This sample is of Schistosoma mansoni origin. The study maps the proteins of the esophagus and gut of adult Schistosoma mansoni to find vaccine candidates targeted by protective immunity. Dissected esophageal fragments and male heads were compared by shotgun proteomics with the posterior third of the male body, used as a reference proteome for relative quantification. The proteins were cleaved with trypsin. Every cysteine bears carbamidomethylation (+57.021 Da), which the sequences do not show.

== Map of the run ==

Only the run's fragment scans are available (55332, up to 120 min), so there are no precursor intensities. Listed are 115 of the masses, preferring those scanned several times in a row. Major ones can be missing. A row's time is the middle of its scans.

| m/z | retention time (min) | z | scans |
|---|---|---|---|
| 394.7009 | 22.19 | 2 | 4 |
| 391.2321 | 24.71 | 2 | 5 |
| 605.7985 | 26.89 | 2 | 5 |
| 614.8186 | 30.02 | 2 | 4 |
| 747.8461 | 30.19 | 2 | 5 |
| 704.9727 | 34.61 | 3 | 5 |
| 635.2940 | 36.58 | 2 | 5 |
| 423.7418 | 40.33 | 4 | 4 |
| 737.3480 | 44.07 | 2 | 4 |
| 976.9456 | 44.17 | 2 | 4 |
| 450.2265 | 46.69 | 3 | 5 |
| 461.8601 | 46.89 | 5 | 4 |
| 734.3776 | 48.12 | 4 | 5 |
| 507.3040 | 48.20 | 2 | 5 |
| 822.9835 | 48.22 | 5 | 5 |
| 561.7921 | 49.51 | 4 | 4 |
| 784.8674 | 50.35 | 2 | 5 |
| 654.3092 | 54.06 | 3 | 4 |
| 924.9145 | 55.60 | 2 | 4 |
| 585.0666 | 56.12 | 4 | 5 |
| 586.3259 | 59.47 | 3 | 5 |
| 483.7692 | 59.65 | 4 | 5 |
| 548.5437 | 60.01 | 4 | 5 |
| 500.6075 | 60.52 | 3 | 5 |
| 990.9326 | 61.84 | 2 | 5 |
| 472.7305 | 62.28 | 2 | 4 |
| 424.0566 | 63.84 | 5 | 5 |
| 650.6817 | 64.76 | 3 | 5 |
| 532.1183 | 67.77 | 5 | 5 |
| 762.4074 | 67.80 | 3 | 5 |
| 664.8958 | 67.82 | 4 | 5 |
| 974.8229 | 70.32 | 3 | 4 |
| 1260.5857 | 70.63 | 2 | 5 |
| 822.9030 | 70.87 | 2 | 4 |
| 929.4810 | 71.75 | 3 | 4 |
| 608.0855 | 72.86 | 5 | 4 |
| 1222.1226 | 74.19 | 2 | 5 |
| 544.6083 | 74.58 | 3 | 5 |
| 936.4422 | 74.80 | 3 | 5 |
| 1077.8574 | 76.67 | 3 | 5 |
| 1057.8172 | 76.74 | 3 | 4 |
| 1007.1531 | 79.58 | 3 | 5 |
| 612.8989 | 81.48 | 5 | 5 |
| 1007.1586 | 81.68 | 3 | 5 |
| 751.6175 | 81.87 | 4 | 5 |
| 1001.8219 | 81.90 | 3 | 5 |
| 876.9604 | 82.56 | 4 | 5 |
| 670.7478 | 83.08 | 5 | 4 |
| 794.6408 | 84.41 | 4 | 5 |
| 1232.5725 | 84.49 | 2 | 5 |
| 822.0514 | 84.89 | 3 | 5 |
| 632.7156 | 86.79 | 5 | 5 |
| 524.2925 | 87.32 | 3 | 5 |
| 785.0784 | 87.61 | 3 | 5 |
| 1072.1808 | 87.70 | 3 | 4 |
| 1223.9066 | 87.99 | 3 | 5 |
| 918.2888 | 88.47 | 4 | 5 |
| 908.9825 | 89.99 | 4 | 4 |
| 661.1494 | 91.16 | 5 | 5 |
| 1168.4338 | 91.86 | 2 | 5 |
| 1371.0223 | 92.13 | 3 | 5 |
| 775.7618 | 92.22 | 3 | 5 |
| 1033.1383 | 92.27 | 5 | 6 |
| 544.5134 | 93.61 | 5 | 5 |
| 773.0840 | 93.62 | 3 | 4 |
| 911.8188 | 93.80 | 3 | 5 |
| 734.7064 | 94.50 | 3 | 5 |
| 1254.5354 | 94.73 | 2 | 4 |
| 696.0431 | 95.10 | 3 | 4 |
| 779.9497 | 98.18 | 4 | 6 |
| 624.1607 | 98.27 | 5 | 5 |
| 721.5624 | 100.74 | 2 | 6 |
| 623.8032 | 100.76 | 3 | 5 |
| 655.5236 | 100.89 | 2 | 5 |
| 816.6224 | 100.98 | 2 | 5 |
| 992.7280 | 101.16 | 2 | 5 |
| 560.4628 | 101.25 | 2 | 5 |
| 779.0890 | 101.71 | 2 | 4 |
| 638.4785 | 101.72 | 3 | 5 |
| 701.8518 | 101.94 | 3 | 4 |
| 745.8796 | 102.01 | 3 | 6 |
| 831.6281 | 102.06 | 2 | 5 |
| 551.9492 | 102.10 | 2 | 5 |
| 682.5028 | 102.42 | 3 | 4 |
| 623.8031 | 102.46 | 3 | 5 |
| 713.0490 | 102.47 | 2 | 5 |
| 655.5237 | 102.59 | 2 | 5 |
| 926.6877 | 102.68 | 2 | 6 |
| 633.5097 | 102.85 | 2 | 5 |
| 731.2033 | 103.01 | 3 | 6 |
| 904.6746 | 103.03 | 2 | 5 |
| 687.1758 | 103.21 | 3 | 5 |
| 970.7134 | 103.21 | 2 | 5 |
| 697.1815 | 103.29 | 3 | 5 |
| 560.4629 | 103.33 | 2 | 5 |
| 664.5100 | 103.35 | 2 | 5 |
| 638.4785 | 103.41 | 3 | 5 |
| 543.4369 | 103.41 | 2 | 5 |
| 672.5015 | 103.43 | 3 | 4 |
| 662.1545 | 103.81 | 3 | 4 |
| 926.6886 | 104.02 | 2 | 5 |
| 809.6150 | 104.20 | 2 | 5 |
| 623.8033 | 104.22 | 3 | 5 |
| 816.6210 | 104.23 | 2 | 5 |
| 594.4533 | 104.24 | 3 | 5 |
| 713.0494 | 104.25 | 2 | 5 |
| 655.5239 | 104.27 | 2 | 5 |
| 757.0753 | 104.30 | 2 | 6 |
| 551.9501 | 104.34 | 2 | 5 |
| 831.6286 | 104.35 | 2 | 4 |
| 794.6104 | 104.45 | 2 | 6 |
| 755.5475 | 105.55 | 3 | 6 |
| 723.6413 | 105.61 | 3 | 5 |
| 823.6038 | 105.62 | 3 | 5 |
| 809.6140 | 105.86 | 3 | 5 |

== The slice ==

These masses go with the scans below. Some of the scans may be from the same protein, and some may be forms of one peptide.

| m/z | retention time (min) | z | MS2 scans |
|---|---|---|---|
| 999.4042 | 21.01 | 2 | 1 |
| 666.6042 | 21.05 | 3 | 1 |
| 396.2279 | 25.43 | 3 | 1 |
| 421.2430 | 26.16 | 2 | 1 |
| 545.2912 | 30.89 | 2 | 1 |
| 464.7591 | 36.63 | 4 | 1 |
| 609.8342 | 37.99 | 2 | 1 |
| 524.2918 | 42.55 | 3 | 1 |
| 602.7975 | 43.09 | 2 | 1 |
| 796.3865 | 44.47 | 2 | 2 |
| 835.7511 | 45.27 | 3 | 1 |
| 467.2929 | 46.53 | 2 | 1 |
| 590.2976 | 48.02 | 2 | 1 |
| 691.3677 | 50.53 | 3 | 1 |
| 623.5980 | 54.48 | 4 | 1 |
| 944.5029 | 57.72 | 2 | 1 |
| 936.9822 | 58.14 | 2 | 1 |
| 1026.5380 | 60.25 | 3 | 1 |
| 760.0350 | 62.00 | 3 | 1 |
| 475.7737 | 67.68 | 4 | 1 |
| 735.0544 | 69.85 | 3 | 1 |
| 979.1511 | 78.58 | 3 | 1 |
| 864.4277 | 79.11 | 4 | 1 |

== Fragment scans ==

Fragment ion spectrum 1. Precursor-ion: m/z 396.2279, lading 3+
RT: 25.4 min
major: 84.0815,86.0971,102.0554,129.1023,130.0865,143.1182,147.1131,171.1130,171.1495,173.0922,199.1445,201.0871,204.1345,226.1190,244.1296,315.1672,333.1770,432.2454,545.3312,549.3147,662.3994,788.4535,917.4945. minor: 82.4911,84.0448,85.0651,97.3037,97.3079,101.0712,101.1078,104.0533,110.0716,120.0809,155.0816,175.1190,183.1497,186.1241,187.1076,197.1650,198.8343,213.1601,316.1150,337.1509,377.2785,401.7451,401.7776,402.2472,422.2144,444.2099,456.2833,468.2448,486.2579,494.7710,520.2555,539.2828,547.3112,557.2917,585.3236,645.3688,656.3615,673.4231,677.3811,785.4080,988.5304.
Best match: VVAEDKIVEGK
Probability: 99%
Not ruled out: nothing close
Fragment annotation:
ion	m/z
immonium E-18	84.0448
immonium K-17	84.0815
immonium L/I	86.0971
immonium K	101.1078
immonium E	102.0554
y1-18	129.1023
y1-17	130.0865
y1	147.1131
a2	171.1495
y2-18	186.1241
y2-17	187.1076
b2	199.1445
y2	204.1345
y3-18	315.1672
AED internal	316.1150
y3	333.1770
y4	432.2454
AEDK internal	444.2099
DKIV internal	456.2833
y9-17^2+	486.2579
y9^2+	494.7710
y5	545.3312
y6	673.4231
y7	788.4535
y8	917.4945
y9	988.5304

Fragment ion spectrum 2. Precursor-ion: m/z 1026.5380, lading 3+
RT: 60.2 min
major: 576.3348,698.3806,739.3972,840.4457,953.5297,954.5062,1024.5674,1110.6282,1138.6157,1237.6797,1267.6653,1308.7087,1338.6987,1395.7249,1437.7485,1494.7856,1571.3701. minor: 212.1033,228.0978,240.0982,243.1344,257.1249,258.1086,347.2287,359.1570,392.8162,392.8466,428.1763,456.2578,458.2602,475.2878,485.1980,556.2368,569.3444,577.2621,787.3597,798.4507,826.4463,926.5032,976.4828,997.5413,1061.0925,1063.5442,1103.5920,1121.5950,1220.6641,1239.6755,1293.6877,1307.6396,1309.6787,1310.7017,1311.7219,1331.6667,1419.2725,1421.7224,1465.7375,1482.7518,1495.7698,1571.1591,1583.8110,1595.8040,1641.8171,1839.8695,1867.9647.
Best match: ARLDLEQQAIEAGSTGEAVNAITYTQTVK
Probability: 90%
Not ruled out: nothing close
Fragment annotation:
ion	m/z
EQ-18 internal	240.0982
LE internal	243.1344
QQ internal	257.1249
EQ internal	258.1086
y3	347.2287
TGEA internal	359.1570
b4	456.2578
y4-17	458.2602
y4	475.2878
b5	569.3444
y5	576.3348
b6	698.3806
y6	739.3972
a7	798.4507
b7	826.4463
y7	840.4457
a8	926.5032
y8	953.5297
b8	954.5062
y9	1024.5674
a10	1110.6282
b10-17	1121.5950
b10	1138.6157
y11-17	1220.6641
y11	1237.6797
a11	1239.6755
b11	1267.6653
y12	1308.7087
a12	1310.7017
b12	1338.6987
b13	1395.7249
y13	1437.7485
b14-17	1465.7375
b14	1482.7518
y14	1494.7856
b15	1583.8110

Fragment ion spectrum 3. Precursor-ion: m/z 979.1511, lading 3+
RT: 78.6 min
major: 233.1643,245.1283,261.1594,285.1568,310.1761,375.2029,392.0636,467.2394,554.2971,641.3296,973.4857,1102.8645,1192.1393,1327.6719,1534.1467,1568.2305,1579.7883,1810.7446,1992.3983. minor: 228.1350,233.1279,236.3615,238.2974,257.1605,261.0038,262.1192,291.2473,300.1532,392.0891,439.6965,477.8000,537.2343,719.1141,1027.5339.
Best match: FLNFSDGSPYETLHSTISNAISPFYK
Probability: 60%
Not ruled out: nothing close
Fragment annotation:
ion	m/z
LN internal	228.1350
a2	233.1643
PF internal	245.1283
b2	261.1594
NF internal	262.1192
y2	310.1761
b3	375.2029
y4	554.2971
y5	641.3296

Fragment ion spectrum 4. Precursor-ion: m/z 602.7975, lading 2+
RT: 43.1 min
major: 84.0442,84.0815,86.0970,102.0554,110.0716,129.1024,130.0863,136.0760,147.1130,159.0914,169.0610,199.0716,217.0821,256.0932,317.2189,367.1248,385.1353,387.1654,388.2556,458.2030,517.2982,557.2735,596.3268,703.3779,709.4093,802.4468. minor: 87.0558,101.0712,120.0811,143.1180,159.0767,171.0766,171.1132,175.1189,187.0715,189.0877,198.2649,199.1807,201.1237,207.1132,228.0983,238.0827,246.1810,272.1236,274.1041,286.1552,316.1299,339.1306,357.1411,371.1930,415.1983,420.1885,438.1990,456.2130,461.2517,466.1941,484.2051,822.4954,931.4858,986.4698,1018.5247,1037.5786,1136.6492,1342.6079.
Best match: EGSEVWEAAVK
Probability: 99%
Not ruled out: nothing close
Fragment annotation:
ion	m/z
immonium E-18	84.0442
immonium K-17	84.0815
a1	102.0554
y1-18	129.1024
y1-17	130.0863
AV-28 internal	143.1180
y1	147.1130
a2	159.0767
immonium W	159.0914
b2-18	169.0610
AV internal	171.1132
b2	187.0715
SE-28 internal	189.0877
SE-18 internal	199.0716
SE internal	217.0821
y2	246.1810
b3-18	256.0932
EAA internal	272.1236
b3	274.1041
VW internal	286.1552
WE internal	316.1299
y3	317.2189
EAAV internal	371.1930
b4-18	385.1353
WEA internal	387.1654
y4	388.2556
EVW internal	415.1983
WEAA internal	458.2030
b5-18	484.2051
y5	517.2982
y6	703.3779
y7	802.4468
y8	931.4858
y9	1018.5247
Probable second peptide in the scan: SGVYQHVSGALLGGHAVR [z=3] - y1 175.1189, y6 596.3268, y7 709.4093, y8 822.4954, b10 986.4698, y12 1136.6492

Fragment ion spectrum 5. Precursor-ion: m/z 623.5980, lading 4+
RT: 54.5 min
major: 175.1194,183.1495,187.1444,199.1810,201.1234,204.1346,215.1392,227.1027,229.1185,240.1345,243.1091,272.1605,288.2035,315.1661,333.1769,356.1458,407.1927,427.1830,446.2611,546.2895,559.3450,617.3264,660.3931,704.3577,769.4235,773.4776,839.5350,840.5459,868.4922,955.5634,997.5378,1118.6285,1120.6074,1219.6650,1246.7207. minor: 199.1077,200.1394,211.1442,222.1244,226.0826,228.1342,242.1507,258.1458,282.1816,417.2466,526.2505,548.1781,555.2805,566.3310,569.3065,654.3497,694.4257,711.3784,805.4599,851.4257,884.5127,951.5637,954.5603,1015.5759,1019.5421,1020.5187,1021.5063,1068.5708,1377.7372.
Best match: EKPIAGNLKPEEAVNQLTILEGK
Probability: 90%
Not ruled out: nothing close
Fragment annotation:
ion	m/z
y2	204.1346
b2-18	240.1345
IAG internal	242.1507
AGN internal	243.1091
b2	258.1458
PIA internal	282.1816
y3-18	315.1661
y3	333.1769
PEE internal	356.1458
PEEA internal	427.1830
y4	446.2611
PEEAV internal	526.2505
y5	559.3450
PIAGNL internal	566.3310
y6	660.3931
y7	773.4776
b8-18	805.4599
y8-17	884.5127
b9	951.5637
y9	1015.5759
b13	1377.7372

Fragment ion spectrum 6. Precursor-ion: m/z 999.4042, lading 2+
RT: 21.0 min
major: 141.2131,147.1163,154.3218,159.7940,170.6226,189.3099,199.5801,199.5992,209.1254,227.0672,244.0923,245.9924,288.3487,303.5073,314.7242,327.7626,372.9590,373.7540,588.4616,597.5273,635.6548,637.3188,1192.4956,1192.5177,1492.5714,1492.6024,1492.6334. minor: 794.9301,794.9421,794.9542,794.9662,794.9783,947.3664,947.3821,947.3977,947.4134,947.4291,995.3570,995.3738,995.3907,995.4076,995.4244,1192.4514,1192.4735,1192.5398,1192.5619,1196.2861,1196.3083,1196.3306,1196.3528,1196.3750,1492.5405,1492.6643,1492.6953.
Best match: DQFDANDSDDTHSTSQSK
Probability: 60%
Not ruled out: nothing close
Fragment annotation:
ion	m/z
b2-17	227.0672
b2	244.0923
y6	637.3188
y11	1192.5177
y14	1492.6024

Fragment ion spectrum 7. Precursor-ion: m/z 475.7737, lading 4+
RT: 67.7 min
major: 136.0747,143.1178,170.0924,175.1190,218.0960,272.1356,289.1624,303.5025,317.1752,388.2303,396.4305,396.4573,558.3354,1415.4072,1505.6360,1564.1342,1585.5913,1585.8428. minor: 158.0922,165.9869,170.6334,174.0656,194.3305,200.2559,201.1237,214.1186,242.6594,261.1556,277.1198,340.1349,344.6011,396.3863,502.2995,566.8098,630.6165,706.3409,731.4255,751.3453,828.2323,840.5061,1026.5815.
Best match: NMKWLGFRVPLGIVNR
Probability: 90%
Not ruled out: nothing close
Fragment annotation:
ion	m/z
y1-17	158.0922
y1	175.1190
VN internal	214.1186
a2	218.0960
y2-17	272.1356
y2	289.1624
y3	388.2303
y5	558.3354
b9^2+	566.8098

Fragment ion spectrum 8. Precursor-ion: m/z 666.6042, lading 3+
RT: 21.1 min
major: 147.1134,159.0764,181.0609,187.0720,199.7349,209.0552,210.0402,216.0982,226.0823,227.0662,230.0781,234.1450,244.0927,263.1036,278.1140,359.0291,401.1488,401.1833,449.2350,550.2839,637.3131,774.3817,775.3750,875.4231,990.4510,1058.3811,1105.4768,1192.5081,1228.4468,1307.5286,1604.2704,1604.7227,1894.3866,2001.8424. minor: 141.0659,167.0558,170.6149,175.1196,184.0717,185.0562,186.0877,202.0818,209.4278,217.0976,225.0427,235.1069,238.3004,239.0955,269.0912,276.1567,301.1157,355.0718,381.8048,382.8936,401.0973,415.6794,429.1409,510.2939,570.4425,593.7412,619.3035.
Best match: DQFDANDSDDTHSTSQSK
Probability: 99%
Not ruled out: nothing close
Fragment annotation:
ion	m/z
y1	147.1134
DA-28 internal	159.0764
AN internal	186.0877
DA internal	187.0720
ND-28 internal	202.0818
a2	216.0982
b2-18	226.0823
b2-17	227.0662
ND internal	230.0781
y2	234.1450
FD-28 internal	235.1069
b2	244.0927
FD internal	263.1036
DAN internal	301.1157
y4	449.2350
y5	550.2839
y6-18	619.3035
y6	637.3131
y7	774.3817
y8	875.4231
y9	990.4510
y10	1105.4768
y11	1192.5081
y12	1307.5286

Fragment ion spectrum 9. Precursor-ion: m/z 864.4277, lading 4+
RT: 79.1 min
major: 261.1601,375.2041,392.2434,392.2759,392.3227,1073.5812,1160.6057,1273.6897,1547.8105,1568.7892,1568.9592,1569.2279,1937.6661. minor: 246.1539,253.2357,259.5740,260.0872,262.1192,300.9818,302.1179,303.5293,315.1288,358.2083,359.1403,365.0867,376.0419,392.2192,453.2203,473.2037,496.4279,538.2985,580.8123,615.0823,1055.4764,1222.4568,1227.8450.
Best match: FLNFSDGSPYETLHSTISNAISPFYKSYIR
Probability: 60%
Not ruled out: nothing close
Fragment annotation:
ion	m/z
SDG internal	260.0872
b2	261.1601
NF internal	262.1192
b3	375.2041
y4	538.2985
y9^2+	580.8123
y8	1073.5812
y9	1160.6057
y10	1273.6897

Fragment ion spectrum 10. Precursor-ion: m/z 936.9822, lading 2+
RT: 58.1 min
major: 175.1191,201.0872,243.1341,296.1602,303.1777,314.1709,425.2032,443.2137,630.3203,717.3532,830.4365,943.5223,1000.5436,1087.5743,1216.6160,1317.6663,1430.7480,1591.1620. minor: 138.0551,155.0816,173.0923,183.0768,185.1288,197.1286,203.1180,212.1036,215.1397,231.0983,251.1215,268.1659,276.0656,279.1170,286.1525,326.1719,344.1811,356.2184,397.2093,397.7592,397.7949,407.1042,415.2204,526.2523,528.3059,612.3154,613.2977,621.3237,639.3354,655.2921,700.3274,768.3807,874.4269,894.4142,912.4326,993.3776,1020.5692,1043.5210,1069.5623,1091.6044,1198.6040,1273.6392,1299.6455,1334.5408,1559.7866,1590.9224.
Best match: EALELTESGLLSPTEQR
Probability: 99%
Not ruled out: nothing close
Fragment annotation:
ion	m/z
a2	173.0923
y1	175.1191
b2-18	183.0768
AL internal	185.1288
LT-18 internal	197.1286
b2	201.0872
LT internal	215.1397
TE internal	231.0983
LE internal	243.1341
y2-17	286.1525
b3-18	296.1602
y2	303.1777
b3	314.1709
ELT-18 internal	326.1719
ELT internal	344.1811
LEL internal	356.2184
a4	415.2204
b4-18	425.2032
b4	443.2137
y5-18	612.3154
y5-17	613.2977
y5	630.3203
b6-18	639.3354
y6-17	700.3274
y6	717.3532
b7-18	768.3807
y7	830.4365
b9-18	912.4326
y8	943.5223
y9	1000.5436
b10	1043.5210
y10-18	1069.5623
y10	1087.5743
y11-18	1198.6040
y11	1216.6160
y12-18	1299.6455
y12	1317.6663
y13	1430.7480
y14	1559.7866

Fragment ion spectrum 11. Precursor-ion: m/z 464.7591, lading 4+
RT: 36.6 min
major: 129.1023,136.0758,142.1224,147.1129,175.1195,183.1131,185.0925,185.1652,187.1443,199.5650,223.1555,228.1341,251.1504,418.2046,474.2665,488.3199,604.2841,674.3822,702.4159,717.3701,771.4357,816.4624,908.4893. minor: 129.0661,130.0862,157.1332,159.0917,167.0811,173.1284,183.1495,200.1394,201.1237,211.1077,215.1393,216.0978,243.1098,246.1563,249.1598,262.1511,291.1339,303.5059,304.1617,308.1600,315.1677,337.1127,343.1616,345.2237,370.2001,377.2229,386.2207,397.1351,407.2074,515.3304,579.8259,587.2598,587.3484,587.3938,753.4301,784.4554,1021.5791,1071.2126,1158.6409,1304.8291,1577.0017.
Best match: ITNQQIHLHPSIEVAR
Probability: 99%
Not ruled out: nothing close
Fragment annotation:
ion	m/z
y1	175.1195
a2	187.1443
b2	215.1393
y2	246.1563
y8^3+	303.5059
y3	345.2237
y7^2+	386.2207
y4	474.2665
y10^2+	579.8259
y5	587.3484
y6	674.3822
y7-18	753.4301
y7	771.4357
y8	908.4893
y9	1021.5791
y10	1158.6409

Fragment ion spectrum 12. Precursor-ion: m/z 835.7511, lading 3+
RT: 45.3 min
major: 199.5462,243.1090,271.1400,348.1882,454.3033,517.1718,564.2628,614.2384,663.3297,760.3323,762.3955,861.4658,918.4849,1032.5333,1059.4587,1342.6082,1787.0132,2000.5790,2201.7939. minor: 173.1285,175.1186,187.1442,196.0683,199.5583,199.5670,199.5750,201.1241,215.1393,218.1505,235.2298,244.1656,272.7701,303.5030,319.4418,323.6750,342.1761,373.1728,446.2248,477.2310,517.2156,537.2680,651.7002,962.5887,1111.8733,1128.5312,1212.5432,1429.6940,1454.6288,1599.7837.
Best match: TKDTPAESNDLSTINGVVVSESGGK
Probability: 90%
Not ruled out: nothing close
Fragment annotation:
ion	m/z
LS-28 internal	173.1285
TI-28 internal	187.1442
LS internal	201.1241
TI internal	215.1393
NGV internal	271.1400
y4	348.1882
b4	446.2248
y5	477.2310
y6	564.2628
PAESND internal	614.2384
y7	663.3297
y8	762.3955
y9	861.4658
y10	918.4849
y11	1032.5333
b10	1059.4587
b13-18	1342.6082

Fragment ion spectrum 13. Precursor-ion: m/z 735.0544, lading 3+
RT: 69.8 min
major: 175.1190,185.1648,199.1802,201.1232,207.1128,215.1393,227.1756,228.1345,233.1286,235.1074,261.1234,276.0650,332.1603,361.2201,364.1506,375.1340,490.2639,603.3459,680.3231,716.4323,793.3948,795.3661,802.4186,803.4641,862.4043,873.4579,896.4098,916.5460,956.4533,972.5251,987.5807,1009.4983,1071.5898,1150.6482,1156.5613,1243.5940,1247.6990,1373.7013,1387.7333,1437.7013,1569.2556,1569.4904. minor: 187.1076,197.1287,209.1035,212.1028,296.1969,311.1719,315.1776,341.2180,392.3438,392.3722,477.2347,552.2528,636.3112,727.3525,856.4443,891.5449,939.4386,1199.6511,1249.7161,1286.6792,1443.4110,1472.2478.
Best match: AHQTNQLYPYAISLIESVR
Probability: 99%
Not ruled out: nothing close
Fragment annotation:
ion	m/z
y1	175.1190
b2	209.1035
PYA internal	332.1603
y3	361.2201
y4	490.2639
b5	552.2528
y5	603.3459
y6	716.4323
b7	793.3948
y7	803.4641
y8	916.5460
b8-17	939.4386
b8	956.4533
y9	987.5807
y10	1150.6482
y11	1247.6990
Probable second peptide in the scan: SFEIVQITSQVVAGTNHFVK [z=3] - b2 235.1074, b3 364.1506, b4 477.2347, y7 802.4186, y8 873.4579, y9 972.5251, y10 1071.5898, y11 1199.6511, y12 1286.6792, y13 1387.7333

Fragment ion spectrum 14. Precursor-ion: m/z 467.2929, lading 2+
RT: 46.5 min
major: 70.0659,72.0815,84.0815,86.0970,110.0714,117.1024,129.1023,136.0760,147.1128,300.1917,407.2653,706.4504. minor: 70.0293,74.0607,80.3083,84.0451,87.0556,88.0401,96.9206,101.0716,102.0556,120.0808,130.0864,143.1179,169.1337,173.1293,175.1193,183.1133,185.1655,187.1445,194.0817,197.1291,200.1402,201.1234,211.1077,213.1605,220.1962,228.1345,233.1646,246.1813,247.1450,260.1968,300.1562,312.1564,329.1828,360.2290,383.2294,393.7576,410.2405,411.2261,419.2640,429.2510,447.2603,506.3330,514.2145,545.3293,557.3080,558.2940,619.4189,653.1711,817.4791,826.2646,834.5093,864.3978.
Best match: VQSIVFIK
Probability: 99%
Not ruled out: nothing close
Fragment annotation:
ion	m/z
immonium V	72.0815
immonium Q-17	84.0451
immonium K-17	84.0815
immonium L/I	86.0970
immonium Q	101.0716
immonium F	120.0808
y1-18	129.1023
y1-17	130.0864
y1	147.1128
SI-28 internal	173.1293
SI-18 internal	183.1133
IV-28 internal	185.1655
a2	200.1402
SI internal	201.1234
b2-17	211.1077
IV internal	213.1605
b2	228.1345
VF internal	247.1450
y2	260.1968
SIV internal	300.1917
QSI internal	329.1828
IVF internal	360.2290
y3	407.2653
b4-18	410.2405
b4-17	411.2261
SIVF internal	447.2603
y4	506.3330
y5	619.4189
y6	706.4504
y7-17	817.4791
y7	834.5093

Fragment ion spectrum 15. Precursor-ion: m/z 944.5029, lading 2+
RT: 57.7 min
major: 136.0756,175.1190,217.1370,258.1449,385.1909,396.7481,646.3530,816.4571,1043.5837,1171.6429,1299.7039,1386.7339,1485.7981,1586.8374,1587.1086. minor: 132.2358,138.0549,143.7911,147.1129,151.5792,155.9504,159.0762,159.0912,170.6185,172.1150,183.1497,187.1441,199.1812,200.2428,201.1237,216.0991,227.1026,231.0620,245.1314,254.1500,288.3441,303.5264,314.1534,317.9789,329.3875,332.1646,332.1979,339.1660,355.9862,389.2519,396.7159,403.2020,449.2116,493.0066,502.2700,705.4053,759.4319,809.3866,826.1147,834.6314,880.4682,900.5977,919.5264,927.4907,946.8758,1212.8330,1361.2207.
Best match: MLSAVSQQVQGIQETLR
Probability: 99%
Not ruled out: nothing close
Fragment annotation:
ion	m/z
SA internal	159.0762
y1	175.1190
LS internal	201.1237
SQ internal	216.0991
a2	217.1370
b2	245.1314
SAV internal	258.1449
b3-18	314.1534
b3	332.1646
b4-18	385.1909
y3	389.2519
b4	403.2020
b5	502.2700
y5	646.3530
y6	759.4319
y7	816.4571
y8-17	927.4907
y9	1043.5837
y10	1171.6429
y11	1299.7039
y12	1386.7339
y13	1485.7981

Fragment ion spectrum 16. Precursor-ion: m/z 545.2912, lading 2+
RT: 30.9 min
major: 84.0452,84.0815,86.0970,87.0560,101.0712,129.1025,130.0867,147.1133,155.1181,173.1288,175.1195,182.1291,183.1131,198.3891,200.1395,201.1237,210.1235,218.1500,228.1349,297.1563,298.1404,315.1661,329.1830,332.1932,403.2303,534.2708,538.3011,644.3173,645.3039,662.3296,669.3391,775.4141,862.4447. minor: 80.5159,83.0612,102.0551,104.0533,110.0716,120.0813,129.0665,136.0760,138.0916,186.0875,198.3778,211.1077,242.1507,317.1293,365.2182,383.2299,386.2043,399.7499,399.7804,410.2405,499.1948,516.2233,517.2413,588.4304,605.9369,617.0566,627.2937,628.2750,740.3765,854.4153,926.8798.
Best match: QVSIQMANAK
Probability: 99%
Not ruled out: nothing close
Fragment annotation:
ion	m/z
immonium Q-17	84.0452
immonium K-17	84.0815
immonium L/I	86.0970
immonium N	87.0560
a1	101.0712
immonium M	104.0533
y1-18	129.1025
y1-17	130.0867
y1	147.1133
AN internal	186.0875
a2	200.1395
y2-17	201.1237
b2-18	210.1235
b2-17	211.1077
y2	218.1500
b2	228.1349
IQ internal	242.1507
b3-18	297.1563
b3-17	298.1404
b3	315.1661
MAN internal	317.1293
SIQ internal	329.1830
y3	332.1932
y4-17	386.2043
y4	403.2303
b4-18	410.2405
y5-17	517.2413
y5	534.2708
b5-18	538.3011
y6-17	645.3039
y6	662.3296
b6-18	669.3391
b7-18	740.3765
y7	775.4141
b8-18	854.4153
y8	862.4447

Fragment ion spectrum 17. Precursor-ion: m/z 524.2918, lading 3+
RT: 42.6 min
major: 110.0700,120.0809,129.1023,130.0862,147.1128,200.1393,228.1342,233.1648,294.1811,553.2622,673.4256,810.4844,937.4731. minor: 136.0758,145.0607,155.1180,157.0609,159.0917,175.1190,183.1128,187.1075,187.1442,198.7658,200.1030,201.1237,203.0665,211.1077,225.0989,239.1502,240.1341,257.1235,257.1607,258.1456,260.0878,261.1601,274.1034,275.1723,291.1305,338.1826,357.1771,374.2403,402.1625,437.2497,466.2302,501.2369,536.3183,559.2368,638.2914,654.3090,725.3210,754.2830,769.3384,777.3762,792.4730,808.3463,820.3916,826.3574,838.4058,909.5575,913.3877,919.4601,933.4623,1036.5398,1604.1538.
Best match: FISDAQVHSLVVQK
Probability: 99%
Not ruled out: nothing close
Fragment annotation:
ion	m/z
immonium H	110.0700
immonium F	120.0809
y1-18	129.1023
y1-17	130.0862
y1	147.1128
IS-18 internal	183.1128
AQ internal	200.1030
IS internal	201.1237
SD internal	203.0665
HS internal	225.0989
a2	233.1648
y2-18	257.1607
y2-17	258.1456
b2	261.1601
SDA internal	274.1034
y2	275.1723
HSL internal	338.1826
y3	374.2403
SDAQ internal	402.1625
VHSL internal	437.2497
y6	673.4256
y7-18	792.4730
y7	810.4844
y8	909.5575
Probable second peptide in the scan: NLESDVSGDTSGDFK [z=3] - b2 228.1342, y2 294.1811, b3 357.1771, y4 466.2302, y5 553.2622, b5 559.2368, y6 654.3090, y7 769.3384, y8 826.3574, y9 913.3877

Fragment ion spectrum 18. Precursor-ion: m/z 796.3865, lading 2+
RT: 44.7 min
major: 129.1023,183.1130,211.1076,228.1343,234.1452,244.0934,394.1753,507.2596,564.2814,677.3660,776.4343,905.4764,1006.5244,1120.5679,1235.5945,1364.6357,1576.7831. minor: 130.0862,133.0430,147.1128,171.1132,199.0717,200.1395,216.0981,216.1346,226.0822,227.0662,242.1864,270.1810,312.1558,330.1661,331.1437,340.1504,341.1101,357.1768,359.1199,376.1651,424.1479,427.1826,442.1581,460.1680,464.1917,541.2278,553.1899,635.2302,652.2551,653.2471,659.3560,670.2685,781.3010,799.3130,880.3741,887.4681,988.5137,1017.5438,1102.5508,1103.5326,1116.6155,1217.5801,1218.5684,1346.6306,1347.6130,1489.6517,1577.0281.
Best match: LNEDNTEVLGLCSK
Probability: 99%
Not ruled out: nothing close
Fragment annotation:
ion	m/z
y1-18	129.1023
y1-17	130.0862
immonium C(cam)	133.0430
y1	147.1128
LG internal	171.1132
a2	200.1395
b2-17	211.1076
NT internal	216.0981
y2-18	216.1346
NE-18 internal	226.0822
b2	228.1343
y2	234.1452
NE internal	244.0934
VLG internal	270.1810
TEV-18 internal	312.1558
TEV internal	330.1661
GLC internal	331.1437
b3-17	340.1504
NED-18 internal	341.1101
b3	357.1768
NED internal	359.1199
y3-18	376.1651
y3	394.1753
EDNT internal	460.1680
y4	507.2596
y5	564.2814
y6-18	659.3560
b6-17	670.2685
y6	677.3660
y7	776.4343
b7-17	799.3130
y8-18	887.4681
y8	905.4764
y9-18	988.5137
y9	1006.5244
y10-18	1102.5508
y10-17	1103.5326
y10	1120.5679
y11-18	1217.5801
y11-17	1218.5684
y11	1235.5945
y12-18	1346.6306
y12-17	1347.6130
y12	1364.6357

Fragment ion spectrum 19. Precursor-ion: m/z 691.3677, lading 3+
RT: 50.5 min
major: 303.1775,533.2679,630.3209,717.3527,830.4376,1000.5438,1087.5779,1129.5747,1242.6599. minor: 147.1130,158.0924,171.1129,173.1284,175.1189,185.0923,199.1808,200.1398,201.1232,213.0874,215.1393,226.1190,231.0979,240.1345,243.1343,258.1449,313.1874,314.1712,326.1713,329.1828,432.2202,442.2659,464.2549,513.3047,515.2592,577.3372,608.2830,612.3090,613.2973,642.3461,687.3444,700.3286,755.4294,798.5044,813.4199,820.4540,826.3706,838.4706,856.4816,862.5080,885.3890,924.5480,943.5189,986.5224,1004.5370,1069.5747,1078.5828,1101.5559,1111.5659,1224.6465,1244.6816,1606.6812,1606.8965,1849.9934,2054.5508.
Relative to scan 10, this peptide measures about 199.13 Da heavier. Recurring here: scan 10's y1, y2, y5, y6, y7, y8, y9 and y10. Shifted by that mass: scan 10's b3 to 513.3047 (b5 here), b4 to 642.3461 (b6 here), b10 to 1242.6599 (b12 here).
Best match: AKEALELTESGLLSPTEQR
Probability: 98%
Not ruled out: nothing close
Fragment annotation:
ion	m/z
y1-17	158.0924
GL internal	171.1129
LS-28 internal	173.1284
y1	175.1189
SP internal	185.0923
b2	200.1398
LS internal	201.1232
TE-18 internal	213.0874
LT internal	215.1393
TE internal	231.0979
KE-18 internal	240.1345
LE internal	243.1343
KE internal	258.1449
y2	303.1775
EAL internal	314.1712
b3	329.1828
y3	432.2202
KEAL internal	442.2659
b5	513.3047
y4-18	515.2592
y4	533.2679
y5-18	612.3090
y5-17	613.2973
y5	630.3209
b6	642.3461
y6-17	700.3286
y6	717.3527
b7	755.4294
y7	830.4376
b8-18	838.4706
b8	856.4816
y8	943.5189
y9	1000.5438
y10	1087.5779
b11-18	1111.5659
b11	1129.5747
b12-18	1224.6465
b12	1242.6599

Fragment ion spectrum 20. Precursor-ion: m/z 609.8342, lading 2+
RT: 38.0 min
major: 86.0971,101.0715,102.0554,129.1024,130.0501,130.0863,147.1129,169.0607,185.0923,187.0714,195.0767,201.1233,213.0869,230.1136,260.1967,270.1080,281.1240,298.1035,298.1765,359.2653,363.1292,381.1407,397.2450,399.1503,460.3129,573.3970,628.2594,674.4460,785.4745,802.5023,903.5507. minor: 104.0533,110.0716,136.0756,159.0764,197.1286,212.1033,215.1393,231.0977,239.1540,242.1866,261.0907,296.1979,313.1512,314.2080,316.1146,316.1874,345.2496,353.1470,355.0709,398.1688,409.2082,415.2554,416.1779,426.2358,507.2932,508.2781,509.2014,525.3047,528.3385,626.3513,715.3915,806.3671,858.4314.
Best match: EGETQTITVLK
Probability: 99%
Not ruled out: nothing close
Fragment annotation:
ion	m/z
immonium L/I	86.0971
immonium Q	101.0715
a1	102.0554
y1-18	129.1024
y1-17	130.0863
y1	147.1129
a2	159.0764
b2-18	169.0607
b2	187.0714
TI-18 internal	197.1286
TV internal	201.1233
TQ-18 internal	212.1033
ET-18 internal	213.0869
TI internal	215.1393
TQ internal	230.1136
ET internal	231.0977
y2-18	242.1866
y2	260.1967
ITV-18 internal	296.1979
b3-18	298.1035
TIT-18 internal	298.1765
ITV internal	314.2080
b3	316.1146
TIT internal	316.1874
y3	359.2653
b4-18	399.1503
TITV internal	415.2554
GETQ internal	416.1779
y4	460.3129
y5	573.3970
b6-18	628.2594
y6	674.4460
y7-17	785.4745
y7	802.5023
y8	903.5507

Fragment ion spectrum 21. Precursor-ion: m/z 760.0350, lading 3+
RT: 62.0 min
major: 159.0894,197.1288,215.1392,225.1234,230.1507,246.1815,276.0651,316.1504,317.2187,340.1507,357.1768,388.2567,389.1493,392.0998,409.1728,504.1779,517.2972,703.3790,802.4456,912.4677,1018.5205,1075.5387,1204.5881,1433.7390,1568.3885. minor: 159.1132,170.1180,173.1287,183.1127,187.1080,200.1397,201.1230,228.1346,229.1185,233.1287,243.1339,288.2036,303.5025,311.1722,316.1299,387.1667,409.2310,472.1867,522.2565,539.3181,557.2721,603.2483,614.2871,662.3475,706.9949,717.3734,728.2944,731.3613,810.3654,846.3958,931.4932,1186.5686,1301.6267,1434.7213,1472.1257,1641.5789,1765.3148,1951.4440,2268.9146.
Compared with scan 4, this peptide measures about 1073.50 Da heavier. Shared peaks include that scan's y2, y3, y4, y5, y6, y7, y8 and y9.
Best match: EIDCLDVTKEGSEVWEAAVK
Probability: 99%
Not ruled out: nothing close
Fragment annotation:
ion	m/z
immonium W	159.0894
y3^2+	159.1132
VT-28 internal	173.1287
VT-18 internal	183.1127
VT internal	201.1230
a2	215.1392
b2-18	225.1234
ID internal	229.1185
TK internal	230.1507
b2	243.1339
y2	246.1815
DC internal	276.0651
WE internal	316.1299
DVT internal	316.1504
y3	317.2187
b3-18	340.1507
WEA internal	387.1667
y4	388.2567
IDC internal	389.1493
DCLD internal	504.1779
y5	517.2972
y6	703.3790
y13^2+	717.3734
b6-18	728.2944
y7	802.4456
y8	931.4932
y9	1018.5205
y10	1075.5387
y11-18	1186.5686
y11	1204.5881
y13	1433.7390

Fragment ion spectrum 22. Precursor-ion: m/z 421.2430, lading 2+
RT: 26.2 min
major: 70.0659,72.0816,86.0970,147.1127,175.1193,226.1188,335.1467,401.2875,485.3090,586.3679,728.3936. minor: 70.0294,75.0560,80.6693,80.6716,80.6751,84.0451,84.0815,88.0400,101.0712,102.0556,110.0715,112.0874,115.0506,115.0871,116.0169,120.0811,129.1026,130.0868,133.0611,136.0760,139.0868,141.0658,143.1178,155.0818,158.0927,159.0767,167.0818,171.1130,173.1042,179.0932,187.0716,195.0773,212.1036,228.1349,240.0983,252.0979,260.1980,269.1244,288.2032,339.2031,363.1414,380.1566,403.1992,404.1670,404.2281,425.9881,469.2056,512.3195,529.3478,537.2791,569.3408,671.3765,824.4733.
Best match: LGGEPQIK
Probability: 99%
Not ruled out: nothing close
Fragment annotation:
ion	m/z
immonium P	70.0659
immonium E-18	84.0451
immonium K-17	84.0815
immonium L/I	86.0970
immonium Q	101.0712
immonium E	102.0556
GG internal	115.0506
y1-18	129.1026
y1-17	130.0868
a2	143.1178
y1	147.1127
GE-28 internal	159.0767
b2	171.1130
GE internal	187.0716
PQ internal	226.1188
b3	228.1349
y2	260.1980
PQI internal	339.2031
y4	485.3090
y6	671.3765
y7	728.3936

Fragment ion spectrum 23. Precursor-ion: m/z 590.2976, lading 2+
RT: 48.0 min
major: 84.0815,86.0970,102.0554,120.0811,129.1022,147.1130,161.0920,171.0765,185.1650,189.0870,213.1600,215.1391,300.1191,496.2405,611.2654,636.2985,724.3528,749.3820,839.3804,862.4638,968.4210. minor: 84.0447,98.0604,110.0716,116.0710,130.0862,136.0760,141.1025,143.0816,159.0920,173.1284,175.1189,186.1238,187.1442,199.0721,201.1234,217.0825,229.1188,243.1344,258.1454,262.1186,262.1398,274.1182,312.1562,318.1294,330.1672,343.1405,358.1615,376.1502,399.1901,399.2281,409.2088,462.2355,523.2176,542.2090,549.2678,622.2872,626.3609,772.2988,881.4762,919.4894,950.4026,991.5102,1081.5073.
Best match: TSELLSSWEK
Probability: 99%
Not ruled out: nothing close
Fragment annotation:
ion	m/z
immonium E-18	84.0447
immonium K-17	84.0815
immonium L/I	86.0970
immonium E	102.0554
y1-18	129.1022
y1-17	130.0862
y1	147.1130
immonium W	159.0920
a2	161.0920
b2-18	171.0765
b2	189.0870
y2-18	258.1454
b3-18	300.1191
SEL-18 internal	312.1562
b3	318.1294
SEL internal	330.1672
y3	462.2355
y4	549.2678
y5	636.2985
y6	749.3820
y7	862.4638
y8	991.5102
Probable second peptide in the scan: VLEDIDSFDK [z=2] - b2 213.1600, y2 262.1398, y3 409.2088, y4 496.2405, y5 611.2654, y6 724.3528, y7 839.3804, y8 968.4210, y9 1081.5073

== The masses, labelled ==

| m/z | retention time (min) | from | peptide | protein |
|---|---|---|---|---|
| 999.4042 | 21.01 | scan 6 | DQFDANDSDDTHSTSQSK (uncertain) | Dynein heavy chain, cytoplasmic (A0A3Q0KQP0), if the peptide is right |
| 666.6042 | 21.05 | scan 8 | DQFDANDSDDTHSTSQSK | Dynein heavy chain, cytoplasmic (A0A3Q0KQP0) |
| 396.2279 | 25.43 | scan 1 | VVAEDKIVEGK | Dynein heavy chain, cytoplasmic (A0A3Q0KQP0) |
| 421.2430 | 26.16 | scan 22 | LGGEPQIK | Dynein heavy chain, cytoplasmic (A0A3Q0KQP0) |
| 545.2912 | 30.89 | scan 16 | QVSIQMANAK | Dynein heavy chain, cytoplasmic (A0A3Q0KQP0) |
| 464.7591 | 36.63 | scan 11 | ITNQQIHLHPSIEVAR | Dynein heavy chain, cytoplasmic (A0A3Q0KQP0) |
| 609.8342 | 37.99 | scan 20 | EGETQTITVLK | Dynein heavy chain, cytoplasmic (A0A3Q0KQP0) |
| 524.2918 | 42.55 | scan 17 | FISDAQVHSLVVQK | Dynein heavy chain, cytoplasmic (A0A3Q0KQP0) |
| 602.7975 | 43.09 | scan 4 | EGSEVWEAAVK | Dynein heavy chain, cytoplasmic (A0A3Q0KQP0) |
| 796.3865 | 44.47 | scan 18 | LNEDNTEVLGLCSK | Dynein heavy chain, cytoplasmic (A0A3Q0KQP0) |
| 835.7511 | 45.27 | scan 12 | TKDTPAESNDLSTINGVVVSESGGK | Dynein heavy chain, cytoplasmic (A0A3Q0KQP0) |
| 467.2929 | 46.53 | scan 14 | VQSIVFIK | Dynein heavy chain, cytoplasmic (A0A3Q0KQP0) |
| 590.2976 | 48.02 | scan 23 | TSELLSSWEK | Dynein heavy chain, cytoplasmic (A0A3Q0KQP0) |
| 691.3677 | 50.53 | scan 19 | AKEALELTESGLLSPTEQR | Dynein heavy chain, cytoplasmic (A0A3Q0KQP0) |
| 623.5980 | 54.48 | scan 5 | EKPIAGNLKPEEAVNQLTILEGK | Dynein heavy chain, cytoplasmic (A0A3Q0KQP0) |
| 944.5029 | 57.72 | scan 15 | MLSAVSQQVQGIQETLR | Dynein heavy chain, cytoplasmic (A0A3Q0KQP0) |
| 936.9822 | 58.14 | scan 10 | EALELTESGLLSPTEQR | Dynein heavy chain, cytoplasmic (A0A3Q0KQP0) |
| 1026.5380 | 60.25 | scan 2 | ARLDLEQQAIEAGSTGEAVNAITYTQTVK | Dynein heavy chain, cytoplasmic (A0A3Q0KQP0) |
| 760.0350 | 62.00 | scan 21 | EIDCLDVTKEGSEVWEAAVK | Dynein heavy chain, cytoplasmic (A0A3Q0KQP0) |
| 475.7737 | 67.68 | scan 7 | NMKWLGFRVPLGIVNR | Dynein heavy chain, cytoplasmic (A0A3Q0KQP0) |
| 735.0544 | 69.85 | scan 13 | AHQTNQLYPYAISLIESVR | Dynein heavy chain, cytoplasmic (A0A3Q0KQP0) |
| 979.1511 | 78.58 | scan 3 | FLNFSDGSPYETLHSTISNAISPFYK (uncertain) | Dynein heavy chain, cytoplasmic (A0A3Q0KQP0), if the peptide is right |
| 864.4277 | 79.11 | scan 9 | FLNFSDGSPYETLHSTISNAISPFYKSYIR (uncertain) | Dynein heavy chain, cytoplasmic (A0A3Q0KQP0), if the peptide is right |

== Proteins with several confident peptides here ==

- Scans 1, 2, 4, 5, 7, 8, 10, 11, 12, 13, 14, 15, 16, 17, 18, 19, 20, 21, 22 and 23: 20 peptides of Dynein heavy chain, cytoplasmic (A0A3Q0KQP0). These scans cover residues 63-76, 106-113, 488-512, 545-564, 744-754, 772-806, 953-970, 973-980, 988-1003, 1172-1200, 1266-1309, 1323-1341, 1689-1702, 1893-1902 and 2004-2020 of its 4769 residues. Scans 3, 6 and 9 may belong here too.